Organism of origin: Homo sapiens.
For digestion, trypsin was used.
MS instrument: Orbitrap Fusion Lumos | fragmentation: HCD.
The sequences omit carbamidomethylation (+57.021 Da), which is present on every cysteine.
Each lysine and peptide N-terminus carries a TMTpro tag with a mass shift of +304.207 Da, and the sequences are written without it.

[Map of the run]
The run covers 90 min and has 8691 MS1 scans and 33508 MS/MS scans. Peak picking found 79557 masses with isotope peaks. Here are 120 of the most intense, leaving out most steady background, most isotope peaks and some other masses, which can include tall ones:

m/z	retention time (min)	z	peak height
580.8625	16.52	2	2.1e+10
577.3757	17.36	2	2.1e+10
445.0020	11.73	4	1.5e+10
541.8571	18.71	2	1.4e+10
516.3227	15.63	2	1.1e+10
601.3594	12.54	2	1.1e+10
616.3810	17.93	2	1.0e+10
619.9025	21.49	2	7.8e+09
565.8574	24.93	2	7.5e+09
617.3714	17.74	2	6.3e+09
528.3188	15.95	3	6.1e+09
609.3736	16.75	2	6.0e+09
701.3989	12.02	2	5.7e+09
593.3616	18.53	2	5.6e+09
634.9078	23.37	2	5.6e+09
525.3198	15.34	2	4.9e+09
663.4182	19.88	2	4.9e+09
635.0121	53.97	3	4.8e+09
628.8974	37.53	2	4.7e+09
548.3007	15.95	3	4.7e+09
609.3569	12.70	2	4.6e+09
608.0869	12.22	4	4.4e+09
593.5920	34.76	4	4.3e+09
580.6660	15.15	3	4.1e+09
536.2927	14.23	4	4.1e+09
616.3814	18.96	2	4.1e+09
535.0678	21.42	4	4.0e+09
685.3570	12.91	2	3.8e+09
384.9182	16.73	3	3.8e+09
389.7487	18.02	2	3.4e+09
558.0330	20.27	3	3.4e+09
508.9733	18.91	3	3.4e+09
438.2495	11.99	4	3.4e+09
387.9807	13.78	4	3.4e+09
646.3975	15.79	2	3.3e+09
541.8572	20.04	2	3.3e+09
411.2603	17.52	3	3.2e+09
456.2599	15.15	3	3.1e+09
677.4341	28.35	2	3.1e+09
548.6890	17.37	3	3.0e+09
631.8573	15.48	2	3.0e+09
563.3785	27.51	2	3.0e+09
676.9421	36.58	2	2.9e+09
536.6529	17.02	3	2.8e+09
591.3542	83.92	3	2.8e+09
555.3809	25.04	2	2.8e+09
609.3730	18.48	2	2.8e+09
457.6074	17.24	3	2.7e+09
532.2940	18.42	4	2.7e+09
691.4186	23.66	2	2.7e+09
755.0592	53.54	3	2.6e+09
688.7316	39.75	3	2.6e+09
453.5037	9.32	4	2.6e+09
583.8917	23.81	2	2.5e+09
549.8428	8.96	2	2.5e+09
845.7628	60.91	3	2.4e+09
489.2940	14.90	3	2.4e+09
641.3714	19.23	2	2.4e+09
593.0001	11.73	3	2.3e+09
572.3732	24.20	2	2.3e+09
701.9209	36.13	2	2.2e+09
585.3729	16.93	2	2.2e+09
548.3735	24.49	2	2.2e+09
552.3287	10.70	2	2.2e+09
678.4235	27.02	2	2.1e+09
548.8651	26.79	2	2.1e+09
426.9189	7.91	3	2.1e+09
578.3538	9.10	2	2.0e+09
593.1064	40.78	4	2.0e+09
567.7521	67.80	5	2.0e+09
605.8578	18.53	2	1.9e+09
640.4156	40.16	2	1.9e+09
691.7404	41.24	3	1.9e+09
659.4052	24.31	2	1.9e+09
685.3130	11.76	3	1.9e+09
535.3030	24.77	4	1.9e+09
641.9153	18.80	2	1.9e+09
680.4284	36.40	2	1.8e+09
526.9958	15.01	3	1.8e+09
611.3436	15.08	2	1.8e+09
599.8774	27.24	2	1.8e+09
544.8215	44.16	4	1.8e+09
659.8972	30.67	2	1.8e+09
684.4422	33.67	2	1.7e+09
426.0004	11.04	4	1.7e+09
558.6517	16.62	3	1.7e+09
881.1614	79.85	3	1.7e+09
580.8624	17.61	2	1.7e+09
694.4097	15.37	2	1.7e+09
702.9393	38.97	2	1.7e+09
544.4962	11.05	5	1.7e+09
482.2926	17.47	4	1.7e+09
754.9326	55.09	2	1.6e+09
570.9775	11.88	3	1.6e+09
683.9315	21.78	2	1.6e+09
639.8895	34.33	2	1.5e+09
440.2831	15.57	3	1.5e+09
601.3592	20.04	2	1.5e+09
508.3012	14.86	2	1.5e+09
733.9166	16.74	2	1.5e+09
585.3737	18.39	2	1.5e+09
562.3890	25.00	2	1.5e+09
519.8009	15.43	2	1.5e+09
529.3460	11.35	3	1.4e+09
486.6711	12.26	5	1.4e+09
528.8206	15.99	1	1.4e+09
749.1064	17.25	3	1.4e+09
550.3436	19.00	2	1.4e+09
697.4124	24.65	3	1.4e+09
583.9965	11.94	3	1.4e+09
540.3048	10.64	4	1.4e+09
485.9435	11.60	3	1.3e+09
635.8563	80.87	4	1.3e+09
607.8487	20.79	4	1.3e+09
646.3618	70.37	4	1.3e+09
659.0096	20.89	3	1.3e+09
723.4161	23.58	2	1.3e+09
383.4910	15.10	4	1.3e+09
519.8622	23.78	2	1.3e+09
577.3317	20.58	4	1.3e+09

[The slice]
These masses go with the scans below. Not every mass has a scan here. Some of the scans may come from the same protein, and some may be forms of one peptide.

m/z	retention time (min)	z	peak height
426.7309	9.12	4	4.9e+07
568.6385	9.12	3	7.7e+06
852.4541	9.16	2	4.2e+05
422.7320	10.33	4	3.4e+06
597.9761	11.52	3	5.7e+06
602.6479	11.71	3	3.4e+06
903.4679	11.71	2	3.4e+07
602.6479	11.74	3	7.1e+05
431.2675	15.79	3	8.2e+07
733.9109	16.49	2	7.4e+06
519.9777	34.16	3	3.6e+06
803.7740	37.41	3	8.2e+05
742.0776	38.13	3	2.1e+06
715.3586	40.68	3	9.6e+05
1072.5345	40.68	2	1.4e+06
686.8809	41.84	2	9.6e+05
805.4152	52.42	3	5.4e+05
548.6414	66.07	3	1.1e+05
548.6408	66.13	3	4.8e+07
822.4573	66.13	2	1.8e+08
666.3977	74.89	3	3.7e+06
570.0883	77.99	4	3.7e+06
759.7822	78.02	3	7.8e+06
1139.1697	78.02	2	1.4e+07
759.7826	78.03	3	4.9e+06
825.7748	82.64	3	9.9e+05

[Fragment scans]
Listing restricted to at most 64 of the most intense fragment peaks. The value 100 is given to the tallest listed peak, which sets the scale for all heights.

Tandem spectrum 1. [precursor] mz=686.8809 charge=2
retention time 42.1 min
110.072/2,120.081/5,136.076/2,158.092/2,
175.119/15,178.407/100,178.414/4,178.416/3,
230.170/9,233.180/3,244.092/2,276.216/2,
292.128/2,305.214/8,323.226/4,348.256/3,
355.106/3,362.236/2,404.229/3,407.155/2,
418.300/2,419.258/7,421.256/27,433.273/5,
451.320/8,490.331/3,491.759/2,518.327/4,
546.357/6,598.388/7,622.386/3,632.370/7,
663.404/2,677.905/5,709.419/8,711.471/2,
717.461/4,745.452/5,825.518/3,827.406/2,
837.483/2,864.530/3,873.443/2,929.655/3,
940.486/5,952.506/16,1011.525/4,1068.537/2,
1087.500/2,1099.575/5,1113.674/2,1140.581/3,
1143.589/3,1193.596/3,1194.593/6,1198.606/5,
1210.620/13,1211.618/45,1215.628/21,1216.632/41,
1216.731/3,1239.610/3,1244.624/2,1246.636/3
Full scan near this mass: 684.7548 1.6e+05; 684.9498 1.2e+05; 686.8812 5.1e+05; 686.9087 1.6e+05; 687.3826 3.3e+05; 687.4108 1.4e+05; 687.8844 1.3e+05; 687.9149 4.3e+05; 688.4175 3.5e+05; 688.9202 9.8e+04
Ions assigned: 120.081 is imm F, 136.076 is imm Y, 158.092 is y1-NH3, 175.119 is y1, 305.214 is tag ion, 362.236 is b1, 404.229 is y3-NH3, 407.155 is internal-YQD, 421.256 is y3, 433.273 is b2, 546.357 is b3, 709.419 is b4, 827.406 is y6, 837.483 is b5, 940.486 is y7, 952.506 is b6, 1011.525 is y8, 1099.575 is b7
Matches:
1. GALYQDFVR 99%

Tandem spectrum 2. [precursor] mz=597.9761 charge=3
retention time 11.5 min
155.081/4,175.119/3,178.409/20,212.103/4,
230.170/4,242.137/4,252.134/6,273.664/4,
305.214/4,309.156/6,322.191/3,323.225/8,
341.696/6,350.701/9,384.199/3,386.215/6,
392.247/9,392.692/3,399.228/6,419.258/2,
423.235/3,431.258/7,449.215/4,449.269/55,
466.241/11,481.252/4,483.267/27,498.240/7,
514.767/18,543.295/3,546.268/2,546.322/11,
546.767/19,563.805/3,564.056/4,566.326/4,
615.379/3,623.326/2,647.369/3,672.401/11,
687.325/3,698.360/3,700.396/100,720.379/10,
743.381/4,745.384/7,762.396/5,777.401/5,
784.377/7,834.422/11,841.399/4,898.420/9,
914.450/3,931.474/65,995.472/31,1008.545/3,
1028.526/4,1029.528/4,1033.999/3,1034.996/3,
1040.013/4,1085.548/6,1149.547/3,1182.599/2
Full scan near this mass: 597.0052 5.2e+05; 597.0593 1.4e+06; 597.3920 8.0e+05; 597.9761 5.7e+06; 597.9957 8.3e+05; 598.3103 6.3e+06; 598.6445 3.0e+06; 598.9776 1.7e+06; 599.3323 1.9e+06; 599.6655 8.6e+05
Ions assigned: 155.081 is internal-GP, 175.119 is y1, 212.103 is internal-PGG, 242.137 is y5^2+, 252.134 is internal-GPP, 305.214 is tag ion, 309.156 is internal-GPPG, 386.215 is y4, 392.247 is b1, 392.692 is y8^2+, 431.258 is b2-H2O, 449.269 is b2, 466.241 is y5-NH3, 483.267 is y5, 498.240 is y11^2+, 514.767 is y12-CH4SO^2+, 546.322 is b3, 546.767 is y12^2+, 623.326 is y7-CH4SO, 672.401 is a5, 687.325 is y7, 700.396 is b5, 720.379 is y8-CH4SO, 777.401 is y9-CH4SO, 784.377 is y8, 834.422 is y10-CH4SO, 841.399 is y9, 898.420 is y10, 931.474 is y11-CH4SO, 995.472 is y11, 1008.545 is b9, 1028.526 is y12-CH4SO, 1029.528 is y12-CH4SO isotope, 1085.548 is y13-CH4SO, 1149.547 is y13, 1182.599 is y14-CH4SO
Matches:
1. SGPPGPPGGPGM(ox)PPGGR 99%

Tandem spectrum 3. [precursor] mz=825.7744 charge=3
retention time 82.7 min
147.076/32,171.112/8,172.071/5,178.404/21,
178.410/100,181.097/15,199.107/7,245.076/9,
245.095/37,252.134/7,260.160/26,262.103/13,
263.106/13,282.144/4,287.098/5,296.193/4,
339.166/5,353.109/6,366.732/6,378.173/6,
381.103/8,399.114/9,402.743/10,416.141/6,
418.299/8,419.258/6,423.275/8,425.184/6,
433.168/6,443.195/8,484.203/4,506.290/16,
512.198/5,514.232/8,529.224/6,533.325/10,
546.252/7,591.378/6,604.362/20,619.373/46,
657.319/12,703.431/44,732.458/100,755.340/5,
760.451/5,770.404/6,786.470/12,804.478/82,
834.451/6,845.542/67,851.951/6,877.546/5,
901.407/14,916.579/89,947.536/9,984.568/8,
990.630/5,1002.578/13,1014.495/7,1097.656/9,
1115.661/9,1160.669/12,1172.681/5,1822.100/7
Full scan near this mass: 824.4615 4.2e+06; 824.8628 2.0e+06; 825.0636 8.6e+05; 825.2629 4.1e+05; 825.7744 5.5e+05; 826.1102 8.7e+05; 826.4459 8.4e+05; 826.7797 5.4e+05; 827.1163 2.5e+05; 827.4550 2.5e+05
Ions assigned: 245.076 is y2-NH3, 262.103 is y2, 416.141 is y4-NH3, 419.258 is b1, 433.168 is y4, 443.195 is internal-PM(ox)PT, 506.290 is b2, 514.232 is internal-PM(ox)PTA, 529.224 is y5-NH3, 546.252 is y5, 591.378 is a3, 619.373 is b3, 732.458 is b4, 845.542 is b5, 916.579 is b6, 1160.669 is b8
Matches:
1. NSLLIAPM(ox)PTASTAQILGNNE 95%

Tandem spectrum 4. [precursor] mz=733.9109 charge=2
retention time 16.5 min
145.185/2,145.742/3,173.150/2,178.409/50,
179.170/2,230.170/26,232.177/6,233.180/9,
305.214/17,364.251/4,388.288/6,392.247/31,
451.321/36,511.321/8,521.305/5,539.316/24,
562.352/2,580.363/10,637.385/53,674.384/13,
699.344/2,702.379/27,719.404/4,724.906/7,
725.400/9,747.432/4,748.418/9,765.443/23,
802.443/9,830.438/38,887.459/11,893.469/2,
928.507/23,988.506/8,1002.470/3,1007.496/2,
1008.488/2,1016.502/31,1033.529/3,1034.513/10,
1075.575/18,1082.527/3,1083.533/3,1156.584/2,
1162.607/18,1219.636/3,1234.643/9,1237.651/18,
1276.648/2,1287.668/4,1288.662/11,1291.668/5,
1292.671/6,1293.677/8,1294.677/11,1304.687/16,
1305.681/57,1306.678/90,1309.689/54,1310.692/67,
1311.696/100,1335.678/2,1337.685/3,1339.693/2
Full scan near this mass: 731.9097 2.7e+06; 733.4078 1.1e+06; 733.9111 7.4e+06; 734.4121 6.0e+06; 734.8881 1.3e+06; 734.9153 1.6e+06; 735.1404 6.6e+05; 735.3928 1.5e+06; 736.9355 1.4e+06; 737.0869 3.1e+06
Ions assigned: 305.214 is tag ion, 364.251 is a1, 392.247 is b1, 451.321 is y1, 511.321 is a2, 521.305 is b2-H2O, 539.316 is b2, 562.352 is y2-H2O, 580.363 is y2, 637.385 is y3, 674.384 is a3, 702.379 is b3, 724.906 is precursor-H2O^2+, 725.400 is precursor-NH3^2+, 747.432 is y4-H2O, 748.418 is y4-NH3, 765.443 is y4, 802.443 is a4, 830.438 is b4, 887.459 is b5, 928.507 is y5, 988.506 is a6, 1016.502 is b6, 1075.575 is y6
Matches:
1. SFYQGEK 99%

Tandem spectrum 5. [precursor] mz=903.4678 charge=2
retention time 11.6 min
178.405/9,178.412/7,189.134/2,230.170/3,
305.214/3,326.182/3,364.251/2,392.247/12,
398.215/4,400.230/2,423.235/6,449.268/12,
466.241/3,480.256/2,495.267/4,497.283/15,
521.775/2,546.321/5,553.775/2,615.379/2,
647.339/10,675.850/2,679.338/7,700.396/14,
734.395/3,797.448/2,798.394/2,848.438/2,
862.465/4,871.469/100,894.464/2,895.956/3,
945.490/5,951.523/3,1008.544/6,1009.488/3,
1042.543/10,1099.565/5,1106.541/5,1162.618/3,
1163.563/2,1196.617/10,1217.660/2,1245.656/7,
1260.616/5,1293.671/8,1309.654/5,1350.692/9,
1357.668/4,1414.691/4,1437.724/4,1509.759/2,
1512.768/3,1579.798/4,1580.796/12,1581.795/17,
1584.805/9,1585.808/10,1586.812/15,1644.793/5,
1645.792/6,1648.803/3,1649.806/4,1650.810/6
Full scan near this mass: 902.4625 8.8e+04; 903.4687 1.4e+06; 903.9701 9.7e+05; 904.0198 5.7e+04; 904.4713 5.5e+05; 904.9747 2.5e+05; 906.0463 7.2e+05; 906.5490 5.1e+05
Compared with scan 2, this peptide measures about 14.01 Da heavier. Shared peaks include that scan's b1, b2, b3, b5 and b9. Shifted by that mass: scan 2's y1 to 189.134, y4 to 400.230, y5 to 497.283, y8 to 798.394, y11 to 1009.488.
Ions assigned: 189.134 is y1, 305.214 is tag ion, 364.251 is a1, 392.247 is b1, 400.230 is y4, 449.268 is b2, 480.256 is y5-NH3, 497.283 is y5, 521.775 is y12-CH4SO^2+, 546.321 is b3, 553.775 is y12^2+, 647.339 is y15-CH4SO^2+, 679.338 is y15^2+, 700.396 is b5, 734.395 is y8-CH4SO, 797.448 is b6, 798.394 is y8, 848.438 is y10-CH4SO, 871.469 is precursor-CH4SO^2+, 894.464 is precursor-H2O^2+, 945.490 is y11-CH4SO, 951.523 is b8, 1008.544 is b9, 1009.488 is y11, 1042.543 is y12-CH4SO, 1099.565 is y13-CH4SO, 1106.541 is y12, 1162.618 is b11, 1163.563 is y13, 1196.617 is y14-CH4SO, 1245.656 is b12-CH4SO, 1260.616 is y14, 1293.671 is y15-CH4SO, 1309.654 is b12, 1350.692 is y16-CH4SO, 1357.668 is y15, 1414.691 is y16
Matches:
1. SGPPGPPGGPGM(ox)PPGGR(me) 85%

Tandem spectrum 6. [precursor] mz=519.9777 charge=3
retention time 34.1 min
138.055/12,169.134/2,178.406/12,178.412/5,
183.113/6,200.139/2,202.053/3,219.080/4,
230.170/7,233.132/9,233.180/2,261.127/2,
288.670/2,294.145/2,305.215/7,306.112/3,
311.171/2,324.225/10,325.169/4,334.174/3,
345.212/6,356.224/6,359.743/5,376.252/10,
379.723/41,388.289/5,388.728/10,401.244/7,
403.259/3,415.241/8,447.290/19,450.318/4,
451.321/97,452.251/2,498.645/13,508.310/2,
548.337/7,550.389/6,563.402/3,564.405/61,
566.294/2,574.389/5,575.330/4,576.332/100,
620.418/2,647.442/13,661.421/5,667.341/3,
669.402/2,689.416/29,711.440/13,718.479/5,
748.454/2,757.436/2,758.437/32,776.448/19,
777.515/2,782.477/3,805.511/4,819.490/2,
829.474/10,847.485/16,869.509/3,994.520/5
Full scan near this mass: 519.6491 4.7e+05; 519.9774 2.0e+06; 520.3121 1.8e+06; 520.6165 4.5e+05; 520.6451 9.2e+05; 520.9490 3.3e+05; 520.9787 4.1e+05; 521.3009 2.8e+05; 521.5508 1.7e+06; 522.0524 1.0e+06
Ions assigned: 219.080 is internal-AM(ox), 233.132 is internal-M(ox)L-CO, 261.127 is internal-M(ox)L, 305.215 is tag ion, 306.112 is internal-SAM(ox), 324.225 is y3-CH4SO^2+, 356.224 is y3^2+, 376.252 is b1, 447.290 is b2, 451.321 is y1, 498.645 is precursor-CH4SO^3+, 548.337 is a3, 564.405 is y2, 576.332 is b3, 647.442 is y3-CH4SO, 661.421 is a4, 689.416 is b4, 711.440 is y3, 718.479 is y4-CH4SO, 748.454 is a5, 758.437 is b5-H2O, 776.448 is b5, 782.477 is y4, 805.511 is y5-CH4SO, 819.490 is a6, 829.474 is b6-H2O, 847.485 is b6, 869.509 is y5, 994.520 is b7
Matches:
1. AAEISAM(ox)LK 99%

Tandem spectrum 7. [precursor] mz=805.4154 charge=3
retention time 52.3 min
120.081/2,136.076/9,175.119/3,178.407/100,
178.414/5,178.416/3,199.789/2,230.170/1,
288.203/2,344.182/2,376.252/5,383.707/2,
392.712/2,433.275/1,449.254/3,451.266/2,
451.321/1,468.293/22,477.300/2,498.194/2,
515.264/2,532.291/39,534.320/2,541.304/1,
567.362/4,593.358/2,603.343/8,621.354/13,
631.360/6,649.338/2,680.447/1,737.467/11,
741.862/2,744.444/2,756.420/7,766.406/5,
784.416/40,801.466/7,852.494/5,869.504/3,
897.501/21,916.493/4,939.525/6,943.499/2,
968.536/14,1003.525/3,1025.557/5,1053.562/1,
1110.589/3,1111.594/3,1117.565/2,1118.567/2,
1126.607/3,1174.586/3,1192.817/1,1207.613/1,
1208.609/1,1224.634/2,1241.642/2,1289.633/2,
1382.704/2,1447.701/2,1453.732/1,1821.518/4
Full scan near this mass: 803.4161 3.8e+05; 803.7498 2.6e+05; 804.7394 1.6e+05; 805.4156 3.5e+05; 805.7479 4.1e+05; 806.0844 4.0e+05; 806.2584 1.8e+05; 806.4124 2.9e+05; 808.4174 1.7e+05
Ions assigned: 136.076 is imm Y, 175.119 is y1, 288.203 is y2, 376.252 is b1, 468.293 is y4-CH4SO, 477.300 is b2, 515.264 is y4-NH3, 532.291 is y4, 534.320 is b3, 567.362 is y5-CH4SO, 593.358 is a4, 603.343 is b4-H2O, 621.354 is b4, 631.360 is y5, 680.447 is y6-CH4SO, 737.467 is y7-CH4SO, 744.444 is y6, 756.420 is a5, 766.406 is b5-H2O, 784.416 is b5, 801.466 is y7, 852.494 is y8-CH4SO, 869.504 is a6, 897.501 is b6, 916.493 is y8, 939.525 is y9-CH4SO, 968.536 is b7, 1003.525 is y9, 1025.557 is b8, 1053.562 is y10-CH4SO, 1110.589 is y11-CH4SO, 1111.594 is y11-CH4SO isotope, 1117.565 is y10, 1118.567 is y10 isotope, 1126.607 is b9, 1174.586 is y11, 1207.613 is precursor^2+, 1224.634 is y12-CH4SO, 1382.704 is y14-CH4SO, 1453.732 is y15-CH4SO
Matches:
1. ATGSYIAGTNGNSN(deam)GLVPM(ox)LR 95%

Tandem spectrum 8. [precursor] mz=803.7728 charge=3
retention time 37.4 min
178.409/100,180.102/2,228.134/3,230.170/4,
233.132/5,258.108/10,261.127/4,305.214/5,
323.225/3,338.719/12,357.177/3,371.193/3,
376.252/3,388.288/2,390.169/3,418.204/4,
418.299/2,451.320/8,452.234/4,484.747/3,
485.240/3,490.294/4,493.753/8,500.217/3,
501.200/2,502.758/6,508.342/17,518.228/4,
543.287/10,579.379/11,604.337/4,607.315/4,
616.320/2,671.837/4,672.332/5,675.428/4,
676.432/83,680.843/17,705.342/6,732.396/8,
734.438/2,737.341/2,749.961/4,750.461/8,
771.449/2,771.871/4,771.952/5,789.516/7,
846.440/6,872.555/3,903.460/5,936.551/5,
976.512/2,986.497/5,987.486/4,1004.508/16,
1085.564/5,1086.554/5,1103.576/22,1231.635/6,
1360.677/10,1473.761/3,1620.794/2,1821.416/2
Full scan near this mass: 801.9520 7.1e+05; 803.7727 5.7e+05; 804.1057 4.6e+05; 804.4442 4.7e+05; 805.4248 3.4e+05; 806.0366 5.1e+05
Ions assigned: 228.134 is internal-VQ, 233.132 is internal-IM(ox)-CO, 258.108 is internal-QE, 261.127 is internal-IM(ox), 305.214 is tag ion, 338.719 is y4^2+, 357.177 is internal-VQE, 371.193 is internal-QEI, 376.252 is b1, 390.169 is internal-EIM(ox), 451.320 is y1, 490.294 is b2, 508.342 is y2, 518.228 is internal-QEIM(ox), 579.379 is y3, 604.337 is b4, 676.432 is y4, 732.396 is b5, 789.516 is y5, 846.440 is b6, 872.555 is y6-CH4SO, 903.460 is b7, 936.551 is y6, 976.512 is a8, 986.497 is b8-H2O, 987.486 is b8-NH3, 1004.508 is b8, 1085.564 is b9-H2O, 1086.554 is b9-NH3, 1103.576 is b9, 1231.635 is b10, 1360.677 is b11, 1473.761 is b12, 1620.794 is b13
Matches:
1. ANGGQNGTVQEIM(ox)IPAGK 99%

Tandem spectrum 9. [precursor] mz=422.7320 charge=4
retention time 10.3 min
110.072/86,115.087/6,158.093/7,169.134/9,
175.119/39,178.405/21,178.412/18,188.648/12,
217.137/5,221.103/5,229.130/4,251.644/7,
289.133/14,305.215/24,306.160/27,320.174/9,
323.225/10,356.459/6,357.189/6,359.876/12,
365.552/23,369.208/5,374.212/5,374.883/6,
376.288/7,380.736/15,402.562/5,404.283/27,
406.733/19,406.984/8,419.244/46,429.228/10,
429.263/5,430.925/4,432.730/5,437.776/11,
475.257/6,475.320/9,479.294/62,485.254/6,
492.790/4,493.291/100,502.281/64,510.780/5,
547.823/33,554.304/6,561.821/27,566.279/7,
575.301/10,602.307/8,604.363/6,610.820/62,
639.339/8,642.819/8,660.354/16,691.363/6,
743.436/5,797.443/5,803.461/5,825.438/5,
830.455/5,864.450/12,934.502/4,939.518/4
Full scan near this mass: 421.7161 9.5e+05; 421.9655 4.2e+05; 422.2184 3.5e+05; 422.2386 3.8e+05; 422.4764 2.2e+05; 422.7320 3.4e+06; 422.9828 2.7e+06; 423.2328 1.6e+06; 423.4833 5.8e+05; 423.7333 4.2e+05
Ions assigned: 110.072 is imm H, 158.093 is y1-NH3, 175.119 is y1, 289.133 is y2-NH3, 305.215 is tag ion, 306.160 is y2, 357.189 is internal-AER, 374.883 is b7^3+, 376.288 is a1, 380.736 is b4^2+, 404.283 is b1, 406.733 is precursor-CH4SO^4+, 406.984 is precursor-CH4SO^4+ isotope, 419.244 is y3, 429.263 is b5^2+, 475.320 is b2, 493.291 is b6^2+, 502.281 is y4-CH4SO, 561.821 is b7^2+, 566.279 is y4, 604.363 is b3, 610.820 is y10-CH4SO^2+, 639.339 is y5-CH4SO, 642.819 is y10^2+, 743.436 is b4-NH3, 864.450 is y7-CH4SO
Matches:
1. VAERPQHM(ox)LMR 99%

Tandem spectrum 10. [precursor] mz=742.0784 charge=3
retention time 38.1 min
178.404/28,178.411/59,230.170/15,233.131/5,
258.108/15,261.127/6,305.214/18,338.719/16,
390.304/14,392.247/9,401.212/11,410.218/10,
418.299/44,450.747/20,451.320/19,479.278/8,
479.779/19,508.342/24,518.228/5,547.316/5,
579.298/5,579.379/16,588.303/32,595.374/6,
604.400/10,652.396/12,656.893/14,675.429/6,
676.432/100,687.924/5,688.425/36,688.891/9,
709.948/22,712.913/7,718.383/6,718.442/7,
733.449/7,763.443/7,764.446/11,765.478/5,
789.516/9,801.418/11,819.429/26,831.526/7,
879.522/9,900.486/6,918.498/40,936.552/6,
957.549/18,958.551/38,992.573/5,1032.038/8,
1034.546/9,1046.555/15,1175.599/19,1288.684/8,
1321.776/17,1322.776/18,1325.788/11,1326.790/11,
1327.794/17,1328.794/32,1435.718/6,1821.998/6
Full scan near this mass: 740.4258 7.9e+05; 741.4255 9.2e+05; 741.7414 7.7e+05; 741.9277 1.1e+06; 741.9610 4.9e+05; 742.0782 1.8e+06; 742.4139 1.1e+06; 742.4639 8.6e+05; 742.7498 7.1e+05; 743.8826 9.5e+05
Compared with scan 8, the neutral mass is about 185.08 Da lighter. The peaks in common include that scan's y1, y2, y3, y4, y4^2+, y5 and y6. Shifted by that mass: that scan's b5 to 547.316 (b3 here), b7 to 718.383 (b5 here), b8 to 819.429 (b6 here), b9 to 918.498 (b7 here), b10 to 1046.555 (b8 here).
Ions assigned: 305.214 is tag ion, 338.719 is y4^2+, 451.320 is y1, 508.342 is y2, 518.228 is internal-QEIM(ox), 547.316 is b3, 579.379 is y3, 676.432 is y4, 718.383 is b5, 789.516 is y5, 801.418 is b6-H2O, 819.429 is b6, 900.486 is b7-H2O, 918.498 is b7, 936.552 is y6, 1046.555 is b8, 1175.599 is b9, 1288.684 is b10, 1435.718 is b11
Matches:
1. GGQNGTVQEIM(ox)IPAGK 99%

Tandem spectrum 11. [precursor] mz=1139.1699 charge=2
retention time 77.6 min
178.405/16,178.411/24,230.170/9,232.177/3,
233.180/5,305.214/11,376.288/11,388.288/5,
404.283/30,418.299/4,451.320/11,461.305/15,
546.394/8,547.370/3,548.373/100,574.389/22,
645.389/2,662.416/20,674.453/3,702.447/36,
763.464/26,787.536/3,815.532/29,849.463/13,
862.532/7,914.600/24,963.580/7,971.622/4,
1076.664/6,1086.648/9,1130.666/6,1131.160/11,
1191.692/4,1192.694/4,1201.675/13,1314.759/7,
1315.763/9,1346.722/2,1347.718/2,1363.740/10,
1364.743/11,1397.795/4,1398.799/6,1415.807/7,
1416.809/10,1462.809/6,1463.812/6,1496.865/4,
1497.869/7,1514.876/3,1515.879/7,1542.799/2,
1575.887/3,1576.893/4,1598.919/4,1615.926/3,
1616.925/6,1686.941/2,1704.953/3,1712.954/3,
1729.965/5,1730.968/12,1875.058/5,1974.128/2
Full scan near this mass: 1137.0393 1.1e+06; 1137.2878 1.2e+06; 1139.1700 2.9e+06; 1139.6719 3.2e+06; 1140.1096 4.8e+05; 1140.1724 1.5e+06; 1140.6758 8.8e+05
Ions assigned: 305.214 is tag ion, 376.288 is a1, 404.283 is b1, 451.320 is y1, 461.305 is b2, 546.394 is a3, 548.373 is y2, 574.389 is b3, 645.389 is y3-NH3, 662.416 is y3, 674.453 is a4, 702.447 is b4, 763.464 is y4, 787.536 is a5, 815.532 is b5, 862.532 is y5, 914.600 is b6, 963.580 is y6, 971.622 is b7, 1076.664 is y7, 1086.648 is b8, 1130.666 is precursor-NH3^2+, 1131.160 is precursor-NH3^2+ isotope, 1191.692 is y8, 1192.694 is y8 isotope, 1201.675 is b9, 1314.759 is b10, 1315.763 is b10 isotope, 1346.722 is y10-NH3, 1347.718 is y10-NH3 isotope, 1363.740 is y10, 1364.743 is y10 isotope, 1397.795 is b11-H2O, 1398.799 is b11-H2O isotope, 1415.807 is b11, 1416.809 is b11 isotope, 1462.809 is y11, 1463.812 is y11 isotope, 1496.865 is b12-H2O, 1497.869 is b12-H2O isotope, 1514.876 is b12, 1575.887 is y12, 1576.893 is y12 isotope, 1615.926 is b13, 1712.954 is b14-NH3, 1729.965 is b14
Matches:
1. VGIQIVGDDLTVTNPK 99%

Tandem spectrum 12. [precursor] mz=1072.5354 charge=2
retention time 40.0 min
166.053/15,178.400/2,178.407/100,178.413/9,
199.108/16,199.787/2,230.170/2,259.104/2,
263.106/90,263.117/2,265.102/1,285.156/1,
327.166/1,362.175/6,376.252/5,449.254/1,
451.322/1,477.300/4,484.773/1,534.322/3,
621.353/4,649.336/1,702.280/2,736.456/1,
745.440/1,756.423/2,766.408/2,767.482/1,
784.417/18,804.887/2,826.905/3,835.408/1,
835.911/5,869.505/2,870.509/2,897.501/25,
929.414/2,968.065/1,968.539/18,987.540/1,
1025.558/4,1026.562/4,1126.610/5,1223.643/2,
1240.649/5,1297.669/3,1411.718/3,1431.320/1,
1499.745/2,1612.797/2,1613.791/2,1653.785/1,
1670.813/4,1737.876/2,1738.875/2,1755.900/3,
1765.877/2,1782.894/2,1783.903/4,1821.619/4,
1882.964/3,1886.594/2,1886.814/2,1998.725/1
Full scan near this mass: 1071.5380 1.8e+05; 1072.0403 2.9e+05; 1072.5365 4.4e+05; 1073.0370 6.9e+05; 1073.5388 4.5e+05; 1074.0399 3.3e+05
Compared with scan 7, this peptide measures about 270.17 Da lighter. The peaks in common include that scan's b2, b3, b4, b5, b6, b7, b8 and b9.
Ions assigned: 166.053 is y1, 199.108 is y2-CH4SO, 259.104 is internal-GNS, 263.106 is y2, 285.156 is internal-NGL, 362.175 is y3, 376.252 is b1, 477.300 is b2, 534.322 is b3, 621.353 is b4, 756.423 is a5, 766.408 is b5-H2O, 784.417 is b5, 869.505 is a6, 897.501 is b6, 968.539 is b7, 1025.558 is b8, 1026.562 is b8 isotope, 1126.610 is b9, 1240.649 is b10, 1297.669 is b11, 1411.718 is b12, 1612.797 is b14, 1613.791 is b14 isotope, 1765.877 is b16-NH3, 1782.894 is b16, 1783.903 is b16 isotope
Matches:
1. ATGSYIAGTNGNSNGLVPM(ox) 98%

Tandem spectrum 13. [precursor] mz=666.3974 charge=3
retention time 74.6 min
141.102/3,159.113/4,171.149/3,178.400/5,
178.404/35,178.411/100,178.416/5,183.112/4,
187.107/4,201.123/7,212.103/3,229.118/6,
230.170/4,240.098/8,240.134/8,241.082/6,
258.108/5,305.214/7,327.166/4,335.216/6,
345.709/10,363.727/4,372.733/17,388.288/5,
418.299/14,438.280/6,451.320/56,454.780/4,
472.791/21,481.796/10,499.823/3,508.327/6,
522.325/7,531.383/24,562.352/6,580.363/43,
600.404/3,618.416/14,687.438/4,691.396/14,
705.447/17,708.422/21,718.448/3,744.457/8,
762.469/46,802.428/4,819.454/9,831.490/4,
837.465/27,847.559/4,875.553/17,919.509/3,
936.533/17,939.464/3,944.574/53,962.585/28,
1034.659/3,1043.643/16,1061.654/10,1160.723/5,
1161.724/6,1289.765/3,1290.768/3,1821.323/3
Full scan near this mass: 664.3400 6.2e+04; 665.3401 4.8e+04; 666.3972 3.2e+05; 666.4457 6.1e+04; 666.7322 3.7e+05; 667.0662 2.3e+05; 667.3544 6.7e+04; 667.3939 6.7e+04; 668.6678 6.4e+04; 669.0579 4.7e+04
Ions assigned: 159.113 is internal-SV-CO, 183.112 is internal-IS-H2O, 187.107 is internal-SV, 201.123 is internal-IS, 229.118 is internal-VE, 240.098 is internal-EQ-H2O, 258.108 is internal-EQ, 305.214 is tag ion, 345.709 is y3-H2O^2+, 418.299 is b1, 451.320 is y1, 531.383 is b2, 562.352 is y2-H2O, 580.363 is y2, 600.404 is b3-H2O, 618.416 is b3, 687.438 is b4-H2O, 691.396 is y3-NH3, 705.447 is b4, 708.422 is y3, 744.457 is b5-H2O, 762.469 is b5, 819.454 is y4-H2O, 837.465 is y4, 847.559 is a6, 875.553 is b6, 919.509 is y5-NH3, 936.533 is y5, 944.574 is b7-H2O, 962.585 is b7, 1043.643 is b8-H2O, 1061.654 is b8, 1160.723 is b9, 1161.724 is b9 isotope, 1289.765 is b10, 1290.768 is b10 isotope
Matches:
1. LISSGLSVVEQEK 99%

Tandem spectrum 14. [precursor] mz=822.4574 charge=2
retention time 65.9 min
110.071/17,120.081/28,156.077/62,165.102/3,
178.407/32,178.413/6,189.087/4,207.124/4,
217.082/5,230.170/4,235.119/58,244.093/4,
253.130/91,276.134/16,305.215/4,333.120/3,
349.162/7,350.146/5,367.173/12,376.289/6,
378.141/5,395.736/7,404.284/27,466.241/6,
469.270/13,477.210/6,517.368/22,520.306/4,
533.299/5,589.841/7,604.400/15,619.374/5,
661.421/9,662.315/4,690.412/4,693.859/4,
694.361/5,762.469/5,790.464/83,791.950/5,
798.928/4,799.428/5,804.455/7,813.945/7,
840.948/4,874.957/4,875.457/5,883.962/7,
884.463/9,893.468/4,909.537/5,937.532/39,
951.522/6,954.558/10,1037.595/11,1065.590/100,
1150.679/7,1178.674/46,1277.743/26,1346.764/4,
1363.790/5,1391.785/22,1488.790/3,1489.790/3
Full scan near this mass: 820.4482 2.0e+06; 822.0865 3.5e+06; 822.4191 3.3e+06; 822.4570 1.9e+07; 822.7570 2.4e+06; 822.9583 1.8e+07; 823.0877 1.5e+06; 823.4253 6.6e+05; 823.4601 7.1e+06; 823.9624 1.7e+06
Ions assigned: 110.071 is imm H, 120.081 is imm F, 156.077 is y1, 235.119 is y2-H2O, 253.130 is y2, 276.134 is internal-FQ, 305.215 is tag ion, 349.162 is y3-H2O, 350.146 is y3-NH3, 367.173 is y3, 376.289 is a1, 404.284 is b1, 466.241 is y4, 517.368 is b2, 604.400 is b3, 661.421 is b4, 762.469 is a5, 790.464 is b5, 813.945 is precursor-NH3^2+, 909.537 is a6, 937.532 is b6, 1037.595 is a7, 1065.590 is b7, 1150.679 is a8, 1178.674 is b8, 1277.743 is b9, 1363.790 is a10, 1391.785 is b10
Matches:
1. VLSGEFQIVNPH 99%

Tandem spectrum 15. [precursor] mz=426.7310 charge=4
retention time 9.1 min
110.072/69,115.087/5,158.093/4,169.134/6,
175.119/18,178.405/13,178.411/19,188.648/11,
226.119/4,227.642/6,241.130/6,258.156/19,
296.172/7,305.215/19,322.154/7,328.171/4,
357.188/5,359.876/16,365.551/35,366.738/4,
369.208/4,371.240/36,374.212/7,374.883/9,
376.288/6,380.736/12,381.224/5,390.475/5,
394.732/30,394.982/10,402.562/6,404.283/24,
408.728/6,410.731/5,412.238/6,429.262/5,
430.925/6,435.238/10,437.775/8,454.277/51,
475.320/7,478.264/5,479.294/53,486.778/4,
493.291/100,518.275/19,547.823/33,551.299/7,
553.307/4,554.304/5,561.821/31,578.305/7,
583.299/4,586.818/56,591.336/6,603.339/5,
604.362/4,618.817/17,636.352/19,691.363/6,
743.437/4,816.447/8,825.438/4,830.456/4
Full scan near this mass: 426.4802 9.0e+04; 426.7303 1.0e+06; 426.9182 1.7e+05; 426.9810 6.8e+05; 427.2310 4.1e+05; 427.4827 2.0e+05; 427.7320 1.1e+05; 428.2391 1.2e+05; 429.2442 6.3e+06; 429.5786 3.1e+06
Compared with scan 9, this peptide measures about 16.00 Da heavier. Recurring here: scan 9's b2, b3, b4^2+, b5^2+, b6^2+, b7^2+, b7^3+ and y1. Shifted by that mass: that scan's y2 to 322.154, y3 to 435.238.
Ions assigned: 110.072 is imm H, 158.093 is y1-NH3, 175.119 is y1, 258.156 is y2-CH4SO, 305.215 is tag ion, 322.154 is y2, 357.188 is internal-AER, 371.240 is y3-CH4SO, 374.883 is b7^3+, 376.288 is a1, 380.736 is b4^2+, 404.283 is b1, 410.731 is precursor-CH4SO^4+, 429.262 is b5^2+, 435.238 is y3, 475.320 is b2, 493.291 is b6^2+, 518.275 is y4-CH4SO, 553.307 is b7-NH3^2+, 561.821 is b7^2+, 604.362 is b3, 743.437 is b4-NH3
Matches:
1. VAERPQHM(ox)LM(ox)R 99%

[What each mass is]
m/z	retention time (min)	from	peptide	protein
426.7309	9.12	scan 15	VAERPQHM(ox)LM(ox)R	RRM1
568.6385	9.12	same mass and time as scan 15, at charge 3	VAERPQHM(ox)LM(ox)R	RRM1
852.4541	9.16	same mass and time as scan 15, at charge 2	VAERPQHM(ox)LM(ox)R	RRM1
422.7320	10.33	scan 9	VAERPQHM(ox)LMR	RRM1
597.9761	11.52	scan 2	SGPPGPPGGPGM(ox)PPGGR	KHSRP
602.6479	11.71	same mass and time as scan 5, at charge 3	SGPPGPPGGPGM(ox)PPGGR(me)	KHSRP
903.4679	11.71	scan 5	SGPPGPPGGPGM(ox)PPGGR(me)	KHSRP
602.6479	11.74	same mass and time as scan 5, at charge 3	SGPPGPPGGPGM(ox)PPGGR(me)	KHSRP
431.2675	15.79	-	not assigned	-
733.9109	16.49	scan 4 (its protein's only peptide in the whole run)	SFYQGEK	LCLAT1 (rests on one peptide)
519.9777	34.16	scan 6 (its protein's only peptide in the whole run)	AAEISAM(ox)LK	POP1 (rests on one peptide)
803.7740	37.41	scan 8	ANGGQNGTVQEIM(ox)IPAGK	KHSRP
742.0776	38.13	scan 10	GGQNGTVQEIM(ox)IPAGK	KHSRP
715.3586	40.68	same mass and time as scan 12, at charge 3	ATGSYIAGTNGNSNGLVPM(ox)	RRM1
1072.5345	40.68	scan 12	ATGSYIAGTNGNSNGLVPM(ox)	RRM1
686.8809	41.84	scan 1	GALYQDFVR	ENO2
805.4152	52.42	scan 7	ATGSYIAGTNGNSN(deam)GLVPM(ox)LR	RRM1
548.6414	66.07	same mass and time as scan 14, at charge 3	VLSGEFQIVNPH	RRM1
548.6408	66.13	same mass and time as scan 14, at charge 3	VLSGEFQIVNPH	RRM1
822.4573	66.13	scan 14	VLSGEFQIVNPH	RRM1
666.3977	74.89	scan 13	LISSGLSVVEQEK	ENO2
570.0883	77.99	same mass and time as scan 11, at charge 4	VGIQIVGDDLTVTNPK	ENO2
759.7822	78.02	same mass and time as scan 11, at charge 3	VGIQIVGDDLTVTNPK	ENO2
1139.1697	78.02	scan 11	VGIQIVGDDLTVTNPK	ENO2
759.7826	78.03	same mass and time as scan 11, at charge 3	VGIQIVGDDLTVTNPK	ENO2
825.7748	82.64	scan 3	NSLLIAPM(ox)PTASTAQILGNNE	RRM1

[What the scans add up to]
- Scans 1, 11 and 13: 3 peptides of Gamma-enolase (ENO2, P09104). These scans cover residues 77-89, 277-285 and 311-326 of its 434 residues.
- Scans 2, 5, 8 and 10: 3 peptides of Far upstream element-binding protein 2 (KHSRP, Q92945). These scans cover residues 227-244 and 395-411 of its 711 residues.
- Scans 3, 7, 9, 12, 14 and 15: 5 peptides of Ribonucleoside-diphosphate reductase large subunit (RRM1, P23921). These scans cover residues 163-173, 257-277, 595-615 and 629-640 of its 792 residues.